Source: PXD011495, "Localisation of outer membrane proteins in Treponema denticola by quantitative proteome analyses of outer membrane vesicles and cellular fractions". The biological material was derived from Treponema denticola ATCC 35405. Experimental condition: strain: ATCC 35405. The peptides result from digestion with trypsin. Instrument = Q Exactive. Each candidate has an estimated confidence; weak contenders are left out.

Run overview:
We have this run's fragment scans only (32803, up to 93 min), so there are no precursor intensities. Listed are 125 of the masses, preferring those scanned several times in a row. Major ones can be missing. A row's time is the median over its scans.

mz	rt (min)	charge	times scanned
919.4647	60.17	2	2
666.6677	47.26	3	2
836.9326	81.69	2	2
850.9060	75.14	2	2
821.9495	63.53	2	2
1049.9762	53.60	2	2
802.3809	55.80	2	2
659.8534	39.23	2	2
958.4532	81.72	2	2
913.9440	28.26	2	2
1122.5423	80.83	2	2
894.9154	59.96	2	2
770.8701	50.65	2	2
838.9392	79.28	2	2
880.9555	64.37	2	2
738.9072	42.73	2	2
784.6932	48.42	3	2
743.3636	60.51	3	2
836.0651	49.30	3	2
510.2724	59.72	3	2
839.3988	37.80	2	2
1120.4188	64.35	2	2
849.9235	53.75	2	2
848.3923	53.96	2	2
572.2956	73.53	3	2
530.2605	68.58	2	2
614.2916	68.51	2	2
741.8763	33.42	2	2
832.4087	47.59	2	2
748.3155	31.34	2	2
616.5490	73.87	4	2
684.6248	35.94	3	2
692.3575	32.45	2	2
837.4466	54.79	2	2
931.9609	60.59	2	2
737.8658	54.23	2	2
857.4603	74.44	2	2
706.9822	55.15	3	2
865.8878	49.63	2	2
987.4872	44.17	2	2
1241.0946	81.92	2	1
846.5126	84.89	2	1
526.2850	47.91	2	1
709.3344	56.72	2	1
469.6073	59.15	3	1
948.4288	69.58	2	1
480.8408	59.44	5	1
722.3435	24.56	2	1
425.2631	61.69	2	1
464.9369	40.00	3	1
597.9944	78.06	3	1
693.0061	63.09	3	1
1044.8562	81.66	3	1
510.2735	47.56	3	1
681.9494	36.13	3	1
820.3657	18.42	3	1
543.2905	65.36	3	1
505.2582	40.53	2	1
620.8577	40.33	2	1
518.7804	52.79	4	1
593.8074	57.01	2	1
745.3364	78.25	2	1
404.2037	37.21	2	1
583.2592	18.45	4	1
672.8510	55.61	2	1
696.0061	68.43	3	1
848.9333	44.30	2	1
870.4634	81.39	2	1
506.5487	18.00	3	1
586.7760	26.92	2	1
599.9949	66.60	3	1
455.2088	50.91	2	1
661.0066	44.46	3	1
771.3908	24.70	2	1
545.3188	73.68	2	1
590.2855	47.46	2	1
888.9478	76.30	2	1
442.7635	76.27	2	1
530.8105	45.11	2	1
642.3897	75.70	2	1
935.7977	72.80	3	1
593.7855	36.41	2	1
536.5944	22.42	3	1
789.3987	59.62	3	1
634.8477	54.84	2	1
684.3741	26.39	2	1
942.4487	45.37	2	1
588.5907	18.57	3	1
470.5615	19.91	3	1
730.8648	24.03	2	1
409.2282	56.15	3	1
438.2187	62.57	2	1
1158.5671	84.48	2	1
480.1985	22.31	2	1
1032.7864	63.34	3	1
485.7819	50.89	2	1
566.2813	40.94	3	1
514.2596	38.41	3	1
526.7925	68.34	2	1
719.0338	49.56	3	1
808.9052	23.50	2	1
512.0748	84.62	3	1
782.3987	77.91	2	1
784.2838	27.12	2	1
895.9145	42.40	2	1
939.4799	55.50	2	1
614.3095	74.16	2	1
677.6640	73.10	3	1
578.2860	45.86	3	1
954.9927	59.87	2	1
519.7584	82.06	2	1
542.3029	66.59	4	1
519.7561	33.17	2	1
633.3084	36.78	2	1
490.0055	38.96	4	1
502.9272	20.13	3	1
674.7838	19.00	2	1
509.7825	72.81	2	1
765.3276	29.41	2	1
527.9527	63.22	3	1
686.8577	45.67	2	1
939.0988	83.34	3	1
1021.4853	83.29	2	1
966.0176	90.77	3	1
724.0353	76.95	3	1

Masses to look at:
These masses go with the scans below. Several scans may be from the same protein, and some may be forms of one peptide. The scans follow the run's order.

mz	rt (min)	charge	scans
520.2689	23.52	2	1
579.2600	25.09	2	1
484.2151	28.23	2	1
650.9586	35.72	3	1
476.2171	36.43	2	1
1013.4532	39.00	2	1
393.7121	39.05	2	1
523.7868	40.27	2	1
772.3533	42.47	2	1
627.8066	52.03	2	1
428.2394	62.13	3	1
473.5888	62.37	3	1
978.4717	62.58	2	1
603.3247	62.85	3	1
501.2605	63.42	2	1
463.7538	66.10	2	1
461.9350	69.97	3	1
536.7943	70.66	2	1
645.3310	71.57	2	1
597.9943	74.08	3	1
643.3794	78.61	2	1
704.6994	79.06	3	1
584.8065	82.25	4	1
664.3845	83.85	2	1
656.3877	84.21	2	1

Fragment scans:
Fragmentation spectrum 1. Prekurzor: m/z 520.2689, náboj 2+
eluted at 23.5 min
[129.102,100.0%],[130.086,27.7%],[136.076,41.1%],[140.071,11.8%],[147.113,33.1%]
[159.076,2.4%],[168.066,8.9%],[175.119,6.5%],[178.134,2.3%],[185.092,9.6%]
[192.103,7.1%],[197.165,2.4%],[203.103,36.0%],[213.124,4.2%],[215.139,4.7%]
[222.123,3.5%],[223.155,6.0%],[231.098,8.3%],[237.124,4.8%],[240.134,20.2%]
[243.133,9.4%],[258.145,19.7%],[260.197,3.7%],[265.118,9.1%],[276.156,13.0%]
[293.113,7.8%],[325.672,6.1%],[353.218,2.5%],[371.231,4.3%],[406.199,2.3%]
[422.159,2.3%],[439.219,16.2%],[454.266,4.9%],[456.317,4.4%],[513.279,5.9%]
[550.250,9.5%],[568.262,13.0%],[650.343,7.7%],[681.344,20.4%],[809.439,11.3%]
Peak assignments: 147.113 [y1+], 276.156 [y2+], 439.219 [y3+], 568.262 [y4+], 681.344 [y5+], 809.439 [y6+], 231.098 [b2+], 129.102 [y1-H2O+], 130.086 [y1-NH3+], 258.145 [y2-H2O+], 550.250 [y4-H2O+], 454.266 [b4-H2O+], 203.103 [a2+], 215.139 [int. IE-CO], 243.133 [int. IE], 265.118 [int. EY-CO], 293.113 [int. EY], 353.218 [int. EKI-H2O], 371.231 [int. EKI], 406.199 [int. IEY], 422.159 [int. EYE], 136.076 [imm. Y]
Best candidate: TEKIEYEK
Match confidence: 0.99
Source protein: CpXC domain-containing protein (TDE_2183, Q73KN4)

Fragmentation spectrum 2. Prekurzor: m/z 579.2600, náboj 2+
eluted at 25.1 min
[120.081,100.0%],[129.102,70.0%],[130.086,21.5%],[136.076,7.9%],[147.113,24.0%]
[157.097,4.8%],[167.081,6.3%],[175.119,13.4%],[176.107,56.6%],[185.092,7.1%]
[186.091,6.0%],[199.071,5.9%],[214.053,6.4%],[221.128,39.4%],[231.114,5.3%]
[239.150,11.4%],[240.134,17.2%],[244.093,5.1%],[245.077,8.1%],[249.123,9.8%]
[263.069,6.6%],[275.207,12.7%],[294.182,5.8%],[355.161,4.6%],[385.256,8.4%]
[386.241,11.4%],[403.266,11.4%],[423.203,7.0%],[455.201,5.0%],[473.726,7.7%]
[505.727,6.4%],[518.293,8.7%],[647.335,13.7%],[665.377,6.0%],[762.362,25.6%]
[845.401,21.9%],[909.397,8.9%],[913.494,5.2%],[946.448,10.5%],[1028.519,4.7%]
Peak assignments: 147.113 [y1+], 275.207 [y2+], 403.266 [y3+], 518.293 [y4+], 647.335 [y5+], 762.362 [y6+], 909.397 [y7+], 455.201 [y7++], 505.727 [y8++], 249.123 [b2+], 129.102 [y1-H2O+], 130.086 [y1-NH3+], 385.256 [y3-H2O+], 386.241 [y3-NH3+], 845.401 [y7-CH4SO+], 423.203 [y7-CH4SO++], 946.448 [y8-CH4SO+], 473.726 [y8-CH4SO++], 231.114 [b2-H2O+], 221.128 [a2+], 244.093 [int. DQ], 245.077 [int. DE], 263.069 [int. M(ox)D], 120.081 [imm. F]
Best candidate: FTM(ox)DEDQKK
Match confidence: 0.99
Source protein: Ribosomal subunit interface protein, putative (TDE_1296, Q73N60)

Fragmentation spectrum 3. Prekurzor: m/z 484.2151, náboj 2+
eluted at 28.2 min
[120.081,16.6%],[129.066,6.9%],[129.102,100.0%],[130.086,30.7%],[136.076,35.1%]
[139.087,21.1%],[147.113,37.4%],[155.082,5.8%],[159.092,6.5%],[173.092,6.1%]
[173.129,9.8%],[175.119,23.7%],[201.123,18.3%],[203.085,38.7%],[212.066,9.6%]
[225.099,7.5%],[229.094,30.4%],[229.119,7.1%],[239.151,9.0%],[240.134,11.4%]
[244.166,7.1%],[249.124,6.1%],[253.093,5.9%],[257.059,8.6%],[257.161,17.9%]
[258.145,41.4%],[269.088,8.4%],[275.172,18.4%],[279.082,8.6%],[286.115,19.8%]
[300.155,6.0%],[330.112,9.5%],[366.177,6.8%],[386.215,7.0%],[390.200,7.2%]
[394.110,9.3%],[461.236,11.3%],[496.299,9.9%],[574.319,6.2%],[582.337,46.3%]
Peak assignments: 147.113 [y1+], 275.172 [y2+], 390.200 [y3+], 461.236 [y4+], 574.319 [y5+], 279.082 [b2+], 394.110 [b3+], 129.102 [y1-H2O+], 130.086 [y1-NH3+], 257.161 [y2-H2O+], 258.145 [y2-NH3+], 330.112 [b3-CH4SO+], 300.155 [int. DIA]
Best candidate: M(ox)MDIADQK
Match confidence: 0.70
Runners-up: MM(ox)DIADQK [0.30]
Localization is not certain.
Source protein: Ribosomal subunit interface protein, putative (TDE_1296, Q73N60)

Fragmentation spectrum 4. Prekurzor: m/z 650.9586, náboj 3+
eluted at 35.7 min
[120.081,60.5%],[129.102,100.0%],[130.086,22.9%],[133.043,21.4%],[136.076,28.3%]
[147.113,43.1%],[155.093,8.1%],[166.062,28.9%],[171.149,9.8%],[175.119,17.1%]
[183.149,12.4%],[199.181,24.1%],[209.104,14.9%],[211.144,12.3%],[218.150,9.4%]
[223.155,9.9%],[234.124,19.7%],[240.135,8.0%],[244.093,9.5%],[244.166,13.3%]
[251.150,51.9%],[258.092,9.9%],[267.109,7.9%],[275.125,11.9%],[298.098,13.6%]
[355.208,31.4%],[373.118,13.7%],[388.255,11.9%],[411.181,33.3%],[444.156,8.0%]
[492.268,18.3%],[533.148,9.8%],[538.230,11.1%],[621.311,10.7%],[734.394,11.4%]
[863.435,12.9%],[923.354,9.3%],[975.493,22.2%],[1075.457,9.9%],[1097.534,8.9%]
Peak assignments: 147.113 [y1+], 218.150 [y2+], 355.208 [y3+], 492.268 [y4+], 621.311 [y5+], 734.394 [y6+], 863.435 [y7+], 1097.534 [y9+], 251.150 [b2+], 411.181 [b3+], 129.102 [y1-H2O+], 130.086 [y1-NH3+], 923.354 [b8-H2O+], 223.155 [a2+], 209.104 [int. HA], 258.092 [int. C(cam)P], 267.109 [int. EH], 275.125 [int. HH], 298.098 [int. HC(cam)], 373.118 [int. PC(cam)D], 444.156 [int. PC(cam)DA], 533.148 [int. C(cam)PC(cam)D], 120.081 [imm. F], 133.043 [imm. C(cam)]
Best candidate: IHC(cam)PC(cam)DASFEIEHHAK
Match confidence: 0.99
Source protein: CpXC domain-containing protein (TDE_2183, Q73KN4)

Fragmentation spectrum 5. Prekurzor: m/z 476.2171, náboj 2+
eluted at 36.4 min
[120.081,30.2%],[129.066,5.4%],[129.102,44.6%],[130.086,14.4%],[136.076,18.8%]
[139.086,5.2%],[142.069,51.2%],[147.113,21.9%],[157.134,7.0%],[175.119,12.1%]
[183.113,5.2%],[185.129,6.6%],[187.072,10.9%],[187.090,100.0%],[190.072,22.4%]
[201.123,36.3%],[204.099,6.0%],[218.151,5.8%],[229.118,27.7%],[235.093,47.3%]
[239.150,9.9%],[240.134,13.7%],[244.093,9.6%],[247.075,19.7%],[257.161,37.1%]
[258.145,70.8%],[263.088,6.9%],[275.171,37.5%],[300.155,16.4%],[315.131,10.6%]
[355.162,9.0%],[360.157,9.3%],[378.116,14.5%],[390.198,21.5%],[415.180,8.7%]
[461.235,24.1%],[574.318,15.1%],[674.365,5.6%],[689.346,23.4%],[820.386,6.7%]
Peak assignments: 147.113 [y1+], 275.171 [y2+], 390.198 [y3+], 461.235 [y4+], 574.318 [y5+], 689.346 [y6+], 820.386 [y7+], 263.088 [b2+], 378.116 [b3+], 129.102 [y1-H2O+], 130.086 [y1-NH3+], 257.161 [y2-H2O+], 258.145 [y2-NH3+], 235.093 [a2+], 300.155 [int. DIA], 315.131 [int. ADQ], 360.157 [int. MDI], 415.180 [int. DIAD]
Best candidate: MMDIADQK
Match confidence: 0.99
Source protein: Ribosomal subunit interface protein, putative (TDE_1296, Q73N60)

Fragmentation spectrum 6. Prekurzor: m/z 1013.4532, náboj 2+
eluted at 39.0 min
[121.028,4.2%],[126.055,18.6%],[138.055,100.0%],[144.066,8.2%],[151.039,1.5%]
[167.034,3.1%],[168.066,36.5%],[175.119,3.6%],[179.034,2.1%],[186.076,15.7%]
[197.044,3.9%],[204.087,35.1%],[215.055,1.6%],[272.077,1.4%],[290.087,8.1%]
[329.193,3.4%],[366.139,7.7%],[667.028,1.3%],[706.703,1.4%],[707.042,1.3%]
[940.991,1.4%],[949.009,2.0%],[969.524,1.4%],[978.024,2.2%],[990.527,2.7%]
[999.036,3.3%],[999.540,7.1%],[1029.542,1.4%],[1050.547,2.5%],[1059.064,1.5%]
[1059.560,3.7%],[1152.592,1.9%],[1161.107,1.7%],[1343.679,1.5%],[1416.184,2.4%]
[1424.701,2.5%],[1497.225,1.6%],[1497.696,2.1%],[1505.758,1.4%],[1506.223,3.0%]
Peak assignments: no ion series assigned
Best candidate: unidentified

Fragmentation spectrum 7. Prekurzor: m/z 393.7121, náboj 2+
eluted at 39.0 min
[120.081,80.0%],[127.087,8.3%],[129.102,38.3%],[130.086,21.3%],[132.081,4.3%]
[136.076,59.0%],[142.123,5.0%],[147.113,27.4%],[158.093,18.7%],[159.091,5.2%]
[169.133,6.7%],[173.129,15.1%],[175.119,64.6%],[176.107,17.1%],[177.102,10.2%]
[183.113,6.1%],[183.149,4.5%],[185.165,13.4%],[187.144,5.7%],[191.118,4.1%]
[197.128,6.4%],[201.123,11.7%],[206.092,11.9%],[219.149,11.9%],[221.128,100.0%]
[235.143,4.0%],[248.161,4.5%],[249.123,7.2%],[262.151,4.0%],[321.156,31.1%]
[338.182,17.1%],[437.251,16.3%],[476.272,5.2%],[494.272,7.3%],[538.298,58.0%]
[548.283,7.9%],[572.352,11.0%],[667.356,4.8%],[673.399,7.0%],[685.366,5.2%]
Peak assignments: no ion series assigned
Best candidate: no confident match

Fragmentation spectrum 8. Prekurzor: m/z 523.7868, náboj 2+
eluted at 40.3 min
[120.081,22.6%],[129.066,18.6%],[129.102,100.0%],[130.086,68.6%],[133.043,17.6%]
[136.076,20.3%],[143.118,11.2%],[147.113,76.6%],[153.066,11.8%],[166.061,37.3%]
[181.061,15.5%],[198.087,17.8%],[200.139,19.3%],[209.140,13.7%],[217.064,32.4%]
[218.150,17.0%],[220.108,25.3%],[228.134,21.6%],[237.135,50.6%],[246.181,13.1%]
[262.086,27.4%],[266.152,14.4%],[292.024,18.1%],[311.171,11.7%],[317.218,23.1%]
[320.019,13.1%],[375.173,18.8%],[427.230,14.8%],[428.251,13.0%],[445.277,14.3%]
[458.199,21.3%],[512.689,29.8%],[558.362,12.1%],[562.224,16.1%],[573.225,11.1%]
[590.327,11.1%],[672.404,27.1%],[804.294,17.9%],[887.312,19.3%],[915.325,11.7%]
Peak assignments: 147.113 [y1+], 246.181 [y2+], 317.218 [y3+], 445.277 [y4+], 558.362 [y5+], 672.404 [y6+], 262.086 [b2+], 375.173 [b3+], 129.102 [y1-H2O+], 130.086 [y1-NH3+], 428.251 [y4-NH3+], 198.087 [b2-CH4SO+], 311.171 [b3-CH4SO+], 427.230 [int. NIQA]
Best candidate: M(ox)NINIQAVK
Match confidence: 0.99
Source protein: Ribosomal subunit interface protein, putative (TDE_1296, Q73N60)

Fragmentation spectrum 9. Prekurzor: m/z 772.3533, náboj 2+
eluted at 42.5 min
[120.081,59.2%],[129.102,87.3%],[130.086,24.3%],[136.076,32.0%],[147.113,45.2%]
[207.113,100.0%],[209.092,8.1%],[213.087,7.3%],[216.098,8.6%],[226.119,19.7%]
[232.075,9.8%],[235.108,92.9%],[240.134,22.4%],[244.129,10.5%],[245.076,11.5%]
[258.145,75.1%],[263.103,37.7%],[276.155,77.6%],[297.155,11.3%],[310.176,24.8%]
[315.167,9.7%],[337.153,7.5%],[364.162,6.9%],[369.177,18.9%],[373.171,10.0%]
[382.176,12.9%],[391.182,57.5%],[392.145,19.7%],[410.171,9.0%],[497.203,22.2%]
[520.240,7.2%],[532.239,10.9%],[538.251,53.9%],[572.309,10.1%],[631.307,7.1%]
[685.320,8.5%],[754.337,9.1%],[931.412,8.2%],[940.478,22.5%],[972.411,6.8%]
Peak assignments: 147.113 [y1+], 310.176 [y2+], 572.309 [y4+], 940.478 [y8+], 244.129 [b2+], 315.167 [b3+], 972.411 [b9+], 129.102 [y1-H2O+], 130.086 [y1-NH3+], 226.119 [b2-H2O+], 297.155 [b3-H2O+], 369.177 [int. PGVD], 532.239 [int. PGVDY], 631.307 [int. PGVDYV], 136.076 [imm. Y]
Best candidate: DKAC(cam)EPGVDYVYK
Match confidence: 0.90

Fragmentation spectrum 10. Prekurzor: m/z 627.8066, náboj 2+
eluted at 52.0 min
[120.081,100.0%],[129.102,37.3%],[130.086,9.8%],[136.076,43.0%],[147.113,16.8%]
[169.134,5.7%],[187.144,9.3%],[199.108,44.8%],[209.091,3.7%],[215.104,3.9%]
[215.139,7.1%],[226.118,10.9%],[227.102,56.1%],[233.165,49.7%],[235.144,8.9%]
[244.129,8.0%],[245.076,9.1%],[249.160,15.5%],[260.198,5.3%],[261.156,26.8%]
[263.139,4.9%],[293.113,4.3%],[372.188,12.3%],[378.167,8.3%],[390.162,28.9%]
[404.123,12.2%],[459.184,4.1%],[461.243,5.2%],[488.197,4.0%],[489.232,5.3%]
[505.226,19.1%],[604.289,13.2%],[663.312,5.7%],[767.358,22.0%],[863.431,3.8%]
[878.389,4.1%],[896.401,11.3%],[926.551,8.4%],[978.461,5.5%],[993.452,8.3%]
Peak assignments: 147.113 [y1+], 260.198 [y2+], 663.312 [y5+], 863.431 [y7+], 978.461 [y8+], 129.102 [y1-H2O+], 130.086 [y1-NH3+], 249.160 [a2+], 136.076 [imm. Y]
Best candidate: LYDSIC(cam)QDIK
Match confidence: 0.95
Source protein: CpXC domain-containing protein (TDE_2183, Q73KN4)
Likely co-fragmented peptide: FLPEYVDENK [z=2] - 261.156 [y2+], 505.226 [y4+], 767.358 [y6+], 896.401 [y7+], 993.452 [b8+]

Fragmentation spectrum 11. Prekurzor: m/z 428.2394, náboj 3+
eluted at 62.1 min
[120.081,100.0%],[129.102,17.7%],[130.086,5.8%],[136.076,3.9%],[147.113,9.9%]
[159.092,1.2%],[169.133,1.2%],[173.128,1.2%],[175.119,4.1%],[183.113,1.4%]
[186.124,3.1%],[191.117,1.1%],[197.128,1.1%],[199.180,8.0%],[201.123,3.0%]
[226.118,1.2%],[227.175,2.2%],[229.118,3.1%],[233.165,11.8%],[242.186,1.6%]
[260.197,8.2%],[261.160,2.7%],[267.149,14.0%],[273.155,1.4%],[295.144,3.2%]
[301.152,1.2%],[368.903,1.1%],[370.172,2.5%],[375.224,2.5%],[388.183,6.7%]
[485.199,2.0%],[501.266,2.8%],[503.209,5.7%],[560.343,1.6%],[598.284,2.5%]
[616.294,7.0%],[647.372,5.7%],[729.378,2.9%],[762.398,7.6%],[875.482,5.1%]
Peak assignments: 147.113 [y1+], 260.197 [y2+], 375.224 [y3+], 560.343 [y5+], 647.372 [y6+], 762.398 [y7+], 875.482 [y8+], 295.144 [b2+], 129.102 [y1-H2O+], 130.086 [y1-NH3+], 242.186 [y2-H2O+], 267.149 [a2+], 186.124 [int. GK], 199.180 [int. IL-CO], 201.123 [int. LD-CO], 227.175 [int. IL], 229.118 [int. LD], 233.165 [int. FI-CO], 261.160 [int. FI], 273.155 [int. SGK], 301.152 [int. GKD], 388.183 [int. DSGK], 120.081 [imm. F]
Best candidate: FFILDSGKDIK
Match confidence: 0.99
Source protein: CpXC domain-containing protein (TDE_2183, Q73KN4)

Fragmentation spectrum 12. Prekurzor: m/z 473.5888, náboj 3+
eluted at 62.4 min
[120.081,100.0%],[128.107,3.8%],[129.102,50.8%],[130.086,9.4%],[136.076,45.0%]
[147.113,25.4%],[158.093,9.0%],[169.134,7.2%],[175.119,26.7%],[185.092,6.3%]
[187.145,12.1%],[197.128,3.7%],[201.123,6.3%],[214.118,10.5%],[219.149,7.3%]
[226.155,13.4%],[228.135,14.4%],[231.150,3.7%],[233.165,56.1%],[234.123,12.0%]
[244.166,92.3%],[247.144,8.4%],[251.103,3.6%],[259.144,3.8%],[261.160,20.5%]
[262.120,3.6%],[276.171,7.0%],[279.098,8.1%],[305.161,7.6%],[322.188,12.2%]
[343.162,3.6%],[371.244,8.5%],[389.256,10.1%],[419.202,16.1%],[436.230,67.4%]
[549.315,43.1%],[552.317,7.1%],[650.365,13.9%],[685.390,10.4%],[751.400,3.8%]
Peak assignments: 175.119 [y1+], 322.188 [y2+], 436.230 [y3+], 549.315 [y4+], 650.365 [y5+], 276.171 [b2+], 389.256 [b3+], 552.317 [b4+], 158.093 [y1-NH3+], 305.161 [y2-NH3+], 419.202 [y3-NH3+], 259.144 [b2-NH3+], 371.244 [b3-H2O+], 228.135 [int. IN], 233.165 [int. FI-CO], 234.123 [int. NF-CO], 251.103 [int. YD-CO], 261.160 [int. FI], 262.120 [int. NF], 279.098 [int. YD], 120.081 [imm. F], 136.076 [imm. Y]
Best candidate: KFIYDTTINFR via the M+1 peak
Match confidence: 0.99
Source protein: Ribosomal subunit interface protein, putative (TDE_1296, Q73N60)

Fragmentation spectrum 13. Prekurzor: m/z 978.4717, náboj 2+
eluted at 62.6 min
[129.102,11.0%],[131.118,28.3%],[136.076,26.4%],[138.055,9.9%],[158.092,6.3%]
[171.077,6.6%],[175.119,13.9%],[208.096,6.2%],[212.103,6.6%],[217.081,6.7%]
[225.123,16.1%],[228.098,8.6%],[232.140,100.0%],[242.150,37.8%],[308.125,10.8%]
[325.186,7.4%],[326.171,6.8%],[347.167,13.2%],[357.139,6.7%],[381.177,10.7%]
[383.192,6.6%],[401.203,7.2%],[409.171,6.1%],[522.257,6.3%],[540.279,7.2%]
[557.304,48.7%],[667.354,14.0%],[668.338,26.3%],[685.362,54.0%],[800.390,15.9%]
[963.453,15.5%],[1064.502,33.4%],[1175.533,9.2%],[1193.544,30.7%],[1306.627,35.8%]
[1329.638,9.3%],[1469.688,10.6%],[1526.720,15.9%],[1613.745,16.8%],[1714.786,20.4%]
Peak assignments: 175.119 [y1+], 232.140 [y2+], 347.167 [y3+], 557.304 [y5+], 685.362 [y6+], 800.390 [y7+], 963.453 [y8+], 1064.502 [y9+], 1193.544 [y10+], 1306.627 [y11+], 1469.688 [y12+], 1526.720 [y13+], 1613.745 [y14+], 1714.786 [y15+], 242.150 [b2+], 158.092 [y1-NH3+], 540.279 [y5-NH3+], 667.354 [y6-H2O+], 668.338 [y6-NH3+], 1175.533 [y10-H2O+], 225.123 [b2-NH3+], 325.186 [b3-H2O+], 326.171 [b3-NH3+], 308.125 [int. SGY], 383.192 [int. PIDG], 409.171 [int. TSGY], 136.076 [imm. Y]
Best candidate: LQTSGYLETYDQPIDGR
Match confidence: 0.99
Source protein: Transcriptional regulator, PadR family (TDE_1858, Q73LK4)

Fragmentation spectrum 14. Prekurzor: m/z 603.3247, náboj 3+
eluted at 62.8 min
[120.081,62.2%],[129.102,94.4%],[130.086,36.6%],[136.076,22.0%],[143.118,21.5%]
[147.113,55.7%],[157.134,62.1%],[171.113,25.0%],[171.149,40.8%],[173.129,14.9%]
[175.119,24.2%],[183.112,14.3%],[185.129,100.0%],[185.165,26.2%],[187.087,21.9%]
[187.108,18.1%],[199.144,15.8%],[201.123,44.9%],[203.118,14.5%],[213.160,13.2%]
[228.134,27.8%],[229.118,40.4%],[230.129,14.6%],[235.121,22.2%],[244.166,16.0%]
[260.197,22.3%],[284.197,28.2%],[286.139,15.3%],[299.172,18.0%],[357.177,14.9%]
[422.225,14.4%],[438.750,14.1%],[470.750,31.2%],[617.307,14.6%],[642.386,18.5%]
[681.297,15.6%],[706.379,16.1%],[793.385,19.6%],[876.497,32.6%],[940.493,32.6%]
Peak assignments: 147.113 [y1+], 260.197 [y2+], 706.379 [y6+], 422.225 [y7++], 940.493 [y8+], 470.750 [y8++], 185.129 [b2+], 284.197 [b3+], 129.102 [y1-H2O+], 130.086 [y1-NH3+], 642.386 [y6-CH4SO+], 876.497 [y8-CH4SO+], 438.750 [y8-CH4SO++], 157.134 [a2+], 286.139 [int. GLD], 357.177 [int. VEAG]
Best candidate: LAVVEAGLDPHAM(ox)EVLK
Match confidence: 0.90
Source protein: CpXC domain-containing protein (TDE_2183, Q73KN4)

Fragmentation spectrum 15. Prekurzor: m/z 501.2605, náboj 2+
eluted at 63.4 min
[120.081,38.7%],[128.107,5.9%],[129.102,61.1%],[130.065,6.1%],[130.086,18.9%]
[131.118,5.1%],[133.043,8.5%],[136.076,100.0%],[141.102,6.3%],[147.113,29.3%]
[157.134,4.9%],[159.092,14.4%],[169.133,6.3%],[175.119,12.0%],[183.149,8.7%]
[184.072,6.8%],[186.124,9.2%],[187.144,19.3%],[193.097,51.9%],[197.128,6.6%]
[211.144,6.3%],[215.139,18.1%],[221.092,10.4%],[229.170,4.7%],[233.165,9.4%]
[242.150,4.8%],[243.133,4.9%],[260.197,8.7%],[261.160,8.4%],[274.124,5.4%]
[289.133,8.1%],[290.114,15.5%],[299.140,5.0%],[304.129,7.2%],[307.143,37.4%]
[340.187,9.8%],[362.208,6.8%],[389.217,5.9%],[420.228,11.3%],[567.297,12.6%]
Peak assignments: 147.113 [y1+], 307.143 [y2+], 420.228 [y3+], 567.297 [y4+], 221.092 [b2+], 129.102 [y1-H2O+], 130.086 [y1-NH3+], 289.133 [y2-H2O+], 290.114 [y2-NH3+], 304.129 [b3-H2O+], 193.097 [a2+], 187.144 [int. TL-CO], 197.128 [int. TL-H2O], 215.139 [int. TL], 233.165 [int. LF-CO], 261.160 [int. LF], 274.124 [int. LC(cam)], 362.208 [int. TLF], 120.081 [imm. F], 133.043 [imm. C(cam)], 136.076 [imm. Y]
Best candidate: GYTLFLC(cam)K
Match confidence: 0.99
Source protein: HIT domain-containing protein (TDE_0901, Q73P98)

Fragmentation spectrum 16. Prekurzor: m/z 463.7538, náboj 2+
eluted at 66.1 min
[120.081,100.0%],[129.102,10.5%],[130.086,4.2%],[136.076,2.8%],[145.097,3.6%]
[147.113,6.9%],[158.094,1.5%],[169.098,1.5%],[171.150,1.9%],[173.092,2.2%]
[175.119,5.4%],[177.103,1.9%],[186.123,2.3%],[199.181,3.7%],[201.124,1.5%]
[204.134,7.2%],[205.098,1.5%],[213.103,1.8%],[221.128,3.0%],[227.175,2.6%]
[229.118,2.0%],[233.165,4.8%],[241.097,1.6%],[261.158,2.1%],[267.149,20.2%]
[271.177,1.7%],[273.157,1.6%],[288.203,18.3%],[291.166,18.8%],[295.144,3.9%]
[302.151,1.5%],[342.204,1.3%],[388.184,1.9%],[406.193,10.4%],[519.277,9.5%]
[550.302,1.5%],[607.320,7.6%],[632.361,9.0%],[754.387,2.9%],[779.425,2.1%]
Relative to scan 11, the neutral mass is about 356.20 Da lighter. Recurring here: scan 11's b2+ and y1+. Moved by the same mass: scan 11's y5+ to 204.134 (y2+ here), y6+ to 291.166 (y3+ here), y7+ to 406.193 (y4+ here), y8+ to 519.277 (y5+ here).
Peak assignments: 147.113 [y1+], 204.134 [y2+], 291.166 [y3+], 406.193 [y4+], 519.277 [y5+], 632.361 [y6+], 779.425 [y7+], 295.144 [b2+], 129.102 [y1-H2O+], 130.086 [y1-NH3+], 186.123 [y2-H2O+], 273.157 [y3-H2O+], 388.184 [y4-H2O+], 267.149 [a2+], 199.181 [int. IL-CO], 201.124 [int. LD-CO], 227.175 [int. IL], 229.118 [int. LD], 233.165 [int. FI-CO], 261.158 [int. FI], 342.204 [int. ILD], 120.081 [imm. F]
Best candidate: FFILDSGK
Match confidence: 0.99
Source protein: CpXC domain-containing protein (TDE_2183, Q73KN4)

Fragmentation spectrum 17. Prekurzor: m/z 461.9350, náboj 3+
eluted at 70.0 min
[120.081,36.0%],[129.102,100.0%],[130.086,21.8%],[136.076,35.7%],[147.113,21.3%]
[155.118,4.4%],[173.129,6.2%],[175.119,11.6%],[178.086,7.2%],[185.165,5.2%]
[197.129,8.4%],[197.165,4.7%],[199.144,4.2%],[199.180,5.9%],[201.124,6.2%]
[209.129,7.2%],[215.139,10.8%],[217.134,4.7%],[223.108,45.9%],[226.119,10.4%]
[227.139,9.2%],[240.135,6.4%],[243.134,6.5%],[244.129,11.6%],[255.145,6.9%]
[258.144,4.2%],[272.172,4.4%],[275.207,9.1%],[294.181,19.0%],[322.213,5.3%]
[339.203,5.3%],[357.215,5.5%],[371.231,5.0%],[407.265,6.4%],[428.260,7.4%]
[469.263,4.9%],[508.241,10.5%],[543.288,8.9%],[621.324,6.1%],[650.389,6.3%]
Peak assignments: 147.113 [y1+], 294.181 [y2+], 407.265 [y3+], 650.389 [y5+], 508.241 [b4+], 621.324 [b5+], 129.102 [y1-H2O+], 130.086 [y1-NH3+], 223.108 [a2+], 215.139 [int. EL-CO], 240.135 [int. KE-H2O], 243.134 [int. EL], 244.129 [int. DK], 258.144 [int. KE], 357.215 [int. IDK], 371.231 [int. KEL], 120.081 [imm. F], 136.076 [imm. Y]
Best candidate: SYKELIDKIFK
Match confidence: 0.99
Source protein: Transcriptional regulator, PadR family (TDE_1858, Q73LK4)

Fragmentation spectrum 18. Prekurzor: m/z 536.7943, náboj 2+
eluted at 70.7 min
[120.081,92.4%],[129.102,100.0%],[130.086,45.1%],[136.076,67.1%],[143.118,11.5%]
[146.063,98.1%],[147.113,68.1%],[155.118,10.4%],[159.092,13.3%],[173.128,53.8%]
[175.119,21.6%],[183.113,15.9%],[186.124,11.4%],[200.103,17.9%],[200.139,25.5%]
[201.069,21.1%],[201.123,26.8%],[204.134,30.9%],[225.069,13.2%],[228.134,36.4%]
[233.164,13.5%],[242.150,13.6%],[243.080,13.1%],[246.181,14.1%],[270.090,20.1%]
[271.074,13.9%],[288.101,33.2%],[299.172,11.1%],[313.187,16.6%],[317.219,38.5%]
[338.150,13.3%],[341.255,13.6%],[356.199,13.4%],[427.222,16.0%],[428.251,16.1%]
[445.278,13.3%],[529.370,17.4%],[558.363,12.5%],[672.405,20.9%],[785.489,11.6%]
Compared with scan 8, this peptide measures about 26.02 Da heavier. Recurring here: that scan's y1+, y2+, y3+, y4+, y5+ and y6+. Shifted by that mass: scan 8's b2+ to 288.101.
Peak assignments: 147.113 [y1+], 246.181 [y2+], 317.219 [y3+], 445.278 [y4+], 558.363 [y5+], 672.405 [y6+], 785.489 [y7+], 288.101 [b2+], 129.102 [y1-H2O+], 130.086 [y1-NH3+], 428.251 [y4-NH3+], 270.090 [b2-H2O+], 271.074 [b2-NH3+], 146.063 [a1+], 299.172 [int. QAV], 313.187 [int. IQA]
Best candidate: (ac)-MNINIQAVK
Match confidence: 0.99
Source protein: Ribosomal subunit interface protein, putative (TDE_1296, Q73N60)

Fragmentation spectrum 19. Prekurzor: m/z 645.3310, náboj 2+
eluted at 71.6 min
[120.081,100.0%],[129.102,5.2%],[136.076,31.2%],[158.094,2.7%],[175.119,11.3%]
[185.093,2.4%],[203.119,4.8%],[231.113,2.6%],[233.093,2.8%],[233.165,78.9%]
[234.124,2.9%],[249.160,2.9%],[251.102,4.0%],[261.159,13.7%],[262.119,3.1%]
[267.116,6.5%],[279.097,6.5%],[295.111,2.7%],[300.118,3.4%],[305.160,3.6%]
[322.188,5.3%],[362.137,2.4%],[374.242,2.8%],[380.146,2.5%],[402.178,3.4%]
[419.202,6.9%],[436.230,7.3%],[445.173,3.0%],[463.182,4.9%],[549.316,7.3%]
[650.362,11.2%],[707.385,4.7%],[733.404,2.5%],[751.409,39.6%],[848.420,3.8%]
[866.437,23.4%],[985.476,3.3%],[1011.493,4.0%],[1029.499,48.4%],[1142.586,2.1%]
Peak assignments: 175.119 [y1+], 322.188 [y2+], 436.230 [y3+], 549.316 [y4+], 650.362 [y5+], 751.409 [y6+], 866.437 [y7+], 1029.499 [y8+], 1142.586 [y9+], 261.159 [b2+], 158.094 [y1-NH3+], 305.160 [y2-NH3+], 419.202 [y3-NH3+], 733.404 [y6-H2O+], 848.420 [y7-H2O+], 1011.493 [y8-H2O+], 233.165 [a2+], 234.124 [int. NF-CO], 251.102 [int. YD-CO], 262.119 [int. NF], 279.097 [int. YD], 362.137 [int. YDT-H2O], 380.146 [int. YDT], 120.081 [imm. F], 136.076 [imm. Y]
Best candidate: FIYDTTINFR
Match confidence: 0.99
Source protein: Ribosomal subunit interface protein, putative (TDE_1296, Q73N60)

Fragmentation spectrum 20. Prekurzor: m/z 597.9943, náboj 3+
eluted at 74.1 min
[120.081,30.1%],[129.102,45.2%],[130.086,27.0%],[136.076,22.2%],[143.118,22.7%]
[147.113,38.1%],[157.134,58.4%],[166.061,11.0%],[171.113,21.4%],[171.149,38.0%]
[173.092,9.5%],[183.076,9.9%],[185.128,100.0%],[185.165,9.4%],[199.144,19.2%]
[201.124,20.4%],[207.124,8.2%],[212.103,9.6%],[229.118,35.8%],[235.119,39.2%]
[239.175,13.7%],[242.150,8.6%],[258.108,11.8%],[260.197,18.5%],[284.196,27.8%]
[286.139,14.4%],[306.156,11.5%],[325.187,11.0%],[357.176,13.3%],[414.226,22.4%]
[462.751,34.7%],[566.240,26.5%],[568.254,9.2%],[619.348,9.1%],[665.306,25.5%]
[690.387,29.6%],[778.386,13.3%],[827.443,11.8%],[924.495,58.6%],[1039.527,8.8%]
Compared with scan 14, this peptide measures about 15.99 Da lighter. The peaks in common include that scan's b2+, b3+, y1+ and y2+. Shifted by that mass, divided by the ion's charge: that scan's y6+ to 690.387, y7++ to 414.226, y8+ to 924.495, y8++ to 462.751.
Peak assignments: 147.113 [y1+], 260.197 [y2+], 619.348 [y5+], 690.387 [y6+], 827.443 [y7+], 414.226 [y7++], 924.495 [y8+], 462.751 [y8++], 1039.527 [y9+], 185.128 [b2+], 284.196 [b3+], 129.102 [y1-H2O+], 130.086 [y1-NH3+], 157.134 [a2+], 143.118 [int. AV-CO], 171.113 [int. AV], 171.149 [int. VV-CO], 199.144 [int. VV], 201.124 [int. VE-CO], 207.124 [int. PH-CO], 229.118 [int. VE], 235.119 [int. PH], 242.150 [int. AGL], 258.108 [int. EAG], 286.139 [int. GLD], 306.156 [int. PHA], 357.176 [int. VEAG], 566.240 [int. PHAME], 665.306 [int. PHAMEV]
Best candidate: LAVVEAGLDPHAMEVLK
Match confidence: 0.99
Source protein: CpXC domain-containing protein (TDE_2183, Q73KN4)

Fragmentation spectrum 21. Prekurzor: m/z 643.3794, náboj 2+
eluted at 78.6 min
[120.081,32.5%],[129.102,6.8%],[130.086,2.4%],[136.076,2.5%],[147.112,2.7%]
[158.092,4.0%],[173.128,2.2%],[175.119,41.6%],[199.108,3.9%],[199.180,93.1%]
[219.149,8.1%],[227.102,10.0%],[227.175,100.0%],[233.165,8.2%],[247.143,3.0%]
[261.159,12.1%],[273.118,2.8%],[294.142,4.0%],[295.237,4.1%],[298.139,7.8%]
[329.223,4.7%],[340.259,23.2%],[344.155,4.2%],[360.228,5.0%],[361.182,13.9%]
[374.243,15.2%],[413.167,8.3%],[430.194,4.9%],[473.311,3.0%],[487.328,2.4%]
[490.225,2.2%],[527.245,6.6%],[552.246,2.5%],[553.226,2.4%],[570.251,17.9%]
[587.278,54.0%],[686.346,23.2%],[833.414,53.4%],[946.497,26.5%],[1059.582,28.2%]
Peak assignments: 175.119 [y1+], 361.182 [y3+], 490.225 [y4+], 587.278 [y5+], 294.142 [y5++], 686.346 [y6+], 833.414 [y7+], 946.497 [y8+], 1059.582 [y9+], 227.175 [b2+], 340.259 [b3+], 158.092 [y1-NH3+], 273.118 [y2-NH3+], 344.155 [y3-NH3+], 570.251 [y5-NH3+], 199.180 [a2+], 199.108 [int. PE-CO], 219.149 [int. FV-CO], 227.102 [int. PE], 233.165 [int. LF-CO], 247.143 [int. FV], 261.159 [int. LF], 298.139 [int. PEA], 360.228 [int. LFV], 374.243 [int. LLF], 413.167 [int. PEAD], 473.311 [int. LLFV], 487.328 [int. ILLF], 120.081 [imm. F]
Best candidate: LILLFVPEADR
Match confidence: 0.99
Source protein: CpXC domain-containing protein (TDE_2183, Q73KN4)

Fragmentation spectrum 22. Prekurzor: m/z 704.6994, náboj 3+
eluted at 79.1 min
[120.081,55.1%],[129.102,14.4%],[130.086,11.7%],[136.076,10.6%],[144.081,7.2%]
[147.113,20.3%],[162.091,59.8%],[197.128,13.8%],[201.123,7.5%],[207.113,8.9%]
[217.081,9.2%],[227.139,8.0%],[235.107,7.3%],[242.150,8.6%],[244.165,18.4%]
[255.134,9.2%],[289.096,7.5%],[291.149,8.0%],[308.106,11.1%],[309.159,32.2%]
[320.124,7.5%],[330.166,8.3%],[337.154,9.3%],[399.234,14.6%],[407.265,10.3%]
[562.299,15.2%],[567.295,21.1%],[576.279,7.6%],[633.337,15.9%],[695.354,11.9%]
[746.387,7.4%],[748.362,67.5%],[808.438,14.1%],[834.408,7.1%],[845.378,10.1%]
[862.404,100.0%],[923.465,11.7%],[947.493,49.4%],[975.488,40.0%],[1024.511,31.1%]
Peak assignments: 147.113 [y1+], 407.265 [y3+], 567.295 [y4+], 695.354 [y5+], 808.438 [y6+], 923.465 [y7+], 1024.511 [y8+], 399.234 [b3+], 562.299 [b4+], 633.337 [b5+], 748.362 [b6+], 862.404 [b7+], 975.488 [b8+], 129.102 [y1-H2O+], 130.086 [y1-NH3+], 845.378 [b7-NH3+], 834.408 [a7+], 947.493 [a8+], 207.113 [int. YA-CO], 217.081 [int. TD], 235.107 [int. YA], 242.150 [int. IQ], 289.096 [int. QC(cam)], 308.106 [int. C(cam)F], 330.166 [int. ITD], 120.081 [imm. F], 136.076 [imm. Y]
Best candidate: RIEYADNLITDIQC(cam)FIK
Match confidence: 0.99
Source protein: Ribosomal subunit interface protein, putative (TDE_1296, Q73N60)

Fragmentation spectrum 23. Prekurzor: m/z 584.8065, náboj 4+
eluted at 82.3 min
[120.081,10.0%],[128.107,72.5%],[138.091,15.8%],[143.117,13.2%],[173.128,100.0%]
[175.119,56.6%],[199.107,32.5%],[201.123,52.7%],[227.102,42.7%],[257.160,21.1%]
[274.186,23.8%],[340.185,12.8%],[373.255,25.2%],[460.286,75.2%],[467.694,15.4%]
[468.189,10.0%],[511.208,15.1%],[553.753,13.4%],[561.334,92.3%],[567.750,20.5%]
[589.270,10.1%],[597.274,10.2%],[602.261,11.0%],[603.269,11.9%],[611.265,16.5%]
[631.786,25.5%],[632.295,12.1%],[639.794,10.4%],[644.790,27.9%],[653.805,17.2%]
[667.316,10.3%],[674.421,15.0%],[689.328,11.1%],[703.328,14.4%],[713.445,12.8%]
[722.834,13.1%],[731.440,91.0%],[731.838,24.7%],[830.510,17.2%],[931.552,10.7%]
Peak assignments: no ion series assigned
Best candidate: no confident match

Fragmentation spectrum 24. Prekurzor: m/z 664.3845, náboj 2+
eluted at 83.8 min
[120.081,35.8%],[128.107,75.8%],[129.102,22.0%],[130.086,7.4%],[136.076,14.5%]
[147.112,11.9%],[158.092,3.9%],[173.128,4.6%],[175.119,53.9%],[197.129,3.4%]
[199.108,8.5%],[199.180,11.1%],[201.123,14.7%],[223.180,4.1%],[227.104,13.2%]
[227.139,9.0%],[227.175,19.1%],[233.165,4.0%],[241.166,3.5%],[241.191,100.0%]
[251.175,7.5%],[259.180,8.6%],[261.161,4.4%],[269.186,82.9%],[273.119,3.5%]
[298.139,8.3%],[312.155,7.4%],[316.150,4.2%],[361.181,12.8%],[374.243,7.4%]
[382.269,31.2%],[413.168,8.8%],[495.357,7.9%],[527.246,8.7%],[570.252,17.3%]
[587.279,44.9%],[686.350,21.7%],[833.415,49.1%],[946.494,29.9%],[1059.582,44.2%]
Relative to scan 21, this peptide measures about 42.01 Da heavier. Recurring here: scan 21's y1+, y3+, y5+, y6+, y7+, y8+ and y9+. Shifted by that mass: that scan's b2+ to 269.186, b3+ to 382.269.
Peak assignments: 175.119 [y1+], 361.181 [y3+], 587.279 [y5+], 686.350 [y6+], 833.415 [y7+], 946.494 [y8+], 1059.582 [y9+], 269.186 [b2+], 382.269 [b3+], 495.357 [b4+], 158.092 [y1-NH3+], 273.119 [y2-NH3+], 570.252 [y5-NH3+], 251.175 [b2-H2O+], 128.107 [a1+], 241.191 [a2+], 197.129 [int. VP], 199.108 [int. PE-CO], 199.180 [int. IL-CO], 227.104 [int. PE], 227.175 [int. IL], 233.165 [int. LF-CO], 261.161 [int. LF], 298.139 [int. PEA], 374.243 [int. LLF], 413.168 [int. PEAD], 120.081 [imm. F]
Best candidate: (ac)-LILLFVPEADR
Match confidence: 0.75
Source protein: CpXC domain-containing protein (TDE_2183, Q73KN4), if the peptide is right

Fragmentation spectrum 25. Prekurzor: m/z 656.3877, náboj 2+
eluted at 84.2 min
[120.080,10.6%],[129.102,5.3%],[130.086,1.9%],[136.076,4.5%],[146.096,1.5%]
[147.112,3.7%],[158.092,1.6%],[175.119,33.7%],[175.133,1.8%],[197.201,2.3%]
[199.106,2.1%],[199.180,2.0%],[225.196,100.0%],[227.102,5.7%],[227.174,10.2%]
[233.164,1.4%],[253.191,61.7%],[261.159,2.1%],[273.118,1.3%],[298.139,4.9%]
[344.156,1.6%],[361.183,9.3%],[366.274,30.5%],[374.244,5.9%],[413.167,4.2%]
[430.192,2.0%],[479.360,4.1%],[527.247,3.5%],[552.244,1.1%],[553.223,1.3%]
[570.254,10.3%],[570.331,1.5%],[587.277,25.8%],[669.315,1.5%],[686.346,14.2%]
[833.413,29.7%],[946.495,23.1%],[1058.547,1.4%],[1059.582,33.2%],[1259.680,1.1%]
Compared with scan 21, this peptide measures about 26.02 Da heavier. Shared peaks include that scan's y1+, y3+, y5+, y6+, y7+, y8+ and y9+. Moved by the same mass: scan 21's b2+ to 253.191, b3+ to 366.274.
Peak assignments: 175.119 [y1+], 361.183 [y3+], 587.277 [y5+], 686.346 [y6+], 833.413 [y7+], 946.495 [y8+], 1059.582 [y9+], 253.191 [b2+], 366.274 [b3+], 479.360 [b4+], 158.092 [y1-NH3+], 273.118 [y2-NH3+], 344.156 [y3-NH3+], 570.254 [y5-NH3+], 669.315 [y6-NH3+], 225.196 [a2+], 199.106 [int. PE-CO], 199.180 [int. IL-CO], 227.102 [int. PE], 227.174 [int. IL], 233.164 [int. LF-CO], 261.159 [int. LF], 298.139 [int. PEA], 374.244 [int. LLF], 413.167 [int. PEAD], 120.080 [imm. F]
Best candidate: (+26)-LILLFVPEADR
Match confidence: 0.85
Source protein: CpXC domain-containing protein (TDE_2183, Q73KN4)

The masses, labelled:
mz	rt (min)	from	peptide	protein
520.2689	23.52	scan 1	TEKIEYEK	CpXC domain-containing protein (Q73KN4)
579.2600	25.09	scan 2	FTM(ox)DEDQKK	Ribosomal subunit interface protein, putative (Q73N60)
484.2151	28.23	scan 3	M(ox)MDIADQK (site uncertain)	Ribosomal subunit interface protein, putative (Q73N60)
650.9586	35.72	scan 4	IHC(cam)PC(cam)DASFEIEHHAK	CpXC domain-containing protein (Q73KN4)
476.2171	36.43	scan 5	MMDIADQK	Ribosomal subunit interface protein, putative (Q73N60)
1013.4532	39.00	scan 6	not assigned	-
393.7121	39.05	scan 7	not assigned	-
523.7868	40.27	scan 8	M(ox)NINIQAVK	Ribosomal subunit interface protein, putative (Q73N60)
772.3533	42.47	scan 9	DKAC(cam)EPGVDYVYK	-
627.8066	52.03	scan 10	LYDSIC(cam)QDIK	CpXC domain-containing protein (Q73KN4)
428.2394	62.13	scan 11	FFILDSGKDIK	CpXC domain-containing protein (Q73KN4)
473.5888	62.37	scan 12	KFIYDTTINFR via the M+1 peak	Ribosomal subunit interface protein, putative (Q73N60)
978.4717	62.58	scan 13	LQTSGYLETYDQPIDGR	Transcriptional regulator, PadR family (Q73LK4)
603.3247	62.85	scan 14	LAVVEAGLDPHAM(ox)EVLK	CpXC domain-containing protein (Q73KN4)
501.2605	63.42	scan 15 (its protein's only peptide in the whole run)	GYTLFLC(cam)K	HIT domain-containing protein (Q73P98) (rests on one peptide)
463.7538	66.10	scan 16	FFILDSGK	CpXC domain-containing protein (Q73KN4)
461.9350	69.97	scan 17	SYKELIDKIFK	Transcriptional regulator, PadR family (Q73LK4)
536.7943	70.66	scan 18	(ac)-MNINIQAVK	Ribosomal subunit interface protein, putative (Q73N60)
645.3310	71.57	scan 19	FIYDTTINFR	Ribosomal subunit interface protein, putative (Q73N60)
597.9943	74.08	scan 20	LAVVEAGLDPHAMEVLK	CpXC domain-containing protein (Q73KN4)
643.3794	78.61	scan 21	LILLFVPEADR	CpXC domain-containing protein (Q73KN4)
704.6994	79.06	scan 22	RIEYADNLITDIQC(cam)FIK	Ribosomal subunit interface protein, putative (Q73N60)
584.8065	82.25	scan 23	not assigned	-
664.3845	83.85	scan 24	(ac)-LILLFVPEADR (uncertain)	CpXC domain-containing protein (Q73KN4), if the peptide is right
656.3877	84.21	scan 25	(+26)-LILLFVPEADR	CpXC domain-containing protein (Q73KN4)

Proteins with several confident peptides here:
- Scans 1, 4, 10, 11, 14, 16, 20, 21 and 25: 7 peptides of CpXC domain-containing protein (TDE_2183, Q73KN4). These scans cover residues 3-18, 63-73, 93-100, 116-143 and 181-190 of its 218 residues. Scan 24 may belong here too.
- Scans 2, 3, 5, 8, 12, 18, 19 and 22: 6 peptides of Ribosomal subunit interface protein, putative (TDE_1296, Q73N60). These scans cover residues 1-18, 26-42, 46-56 and 77-84 of its 96 residues.
- Scans 13 and 17: 2 peptides of Transcriptional regulator, PadR family (TDE_1858, Q73LK4). These scans cover residues 50-66 and 90-100 of its 104 residues.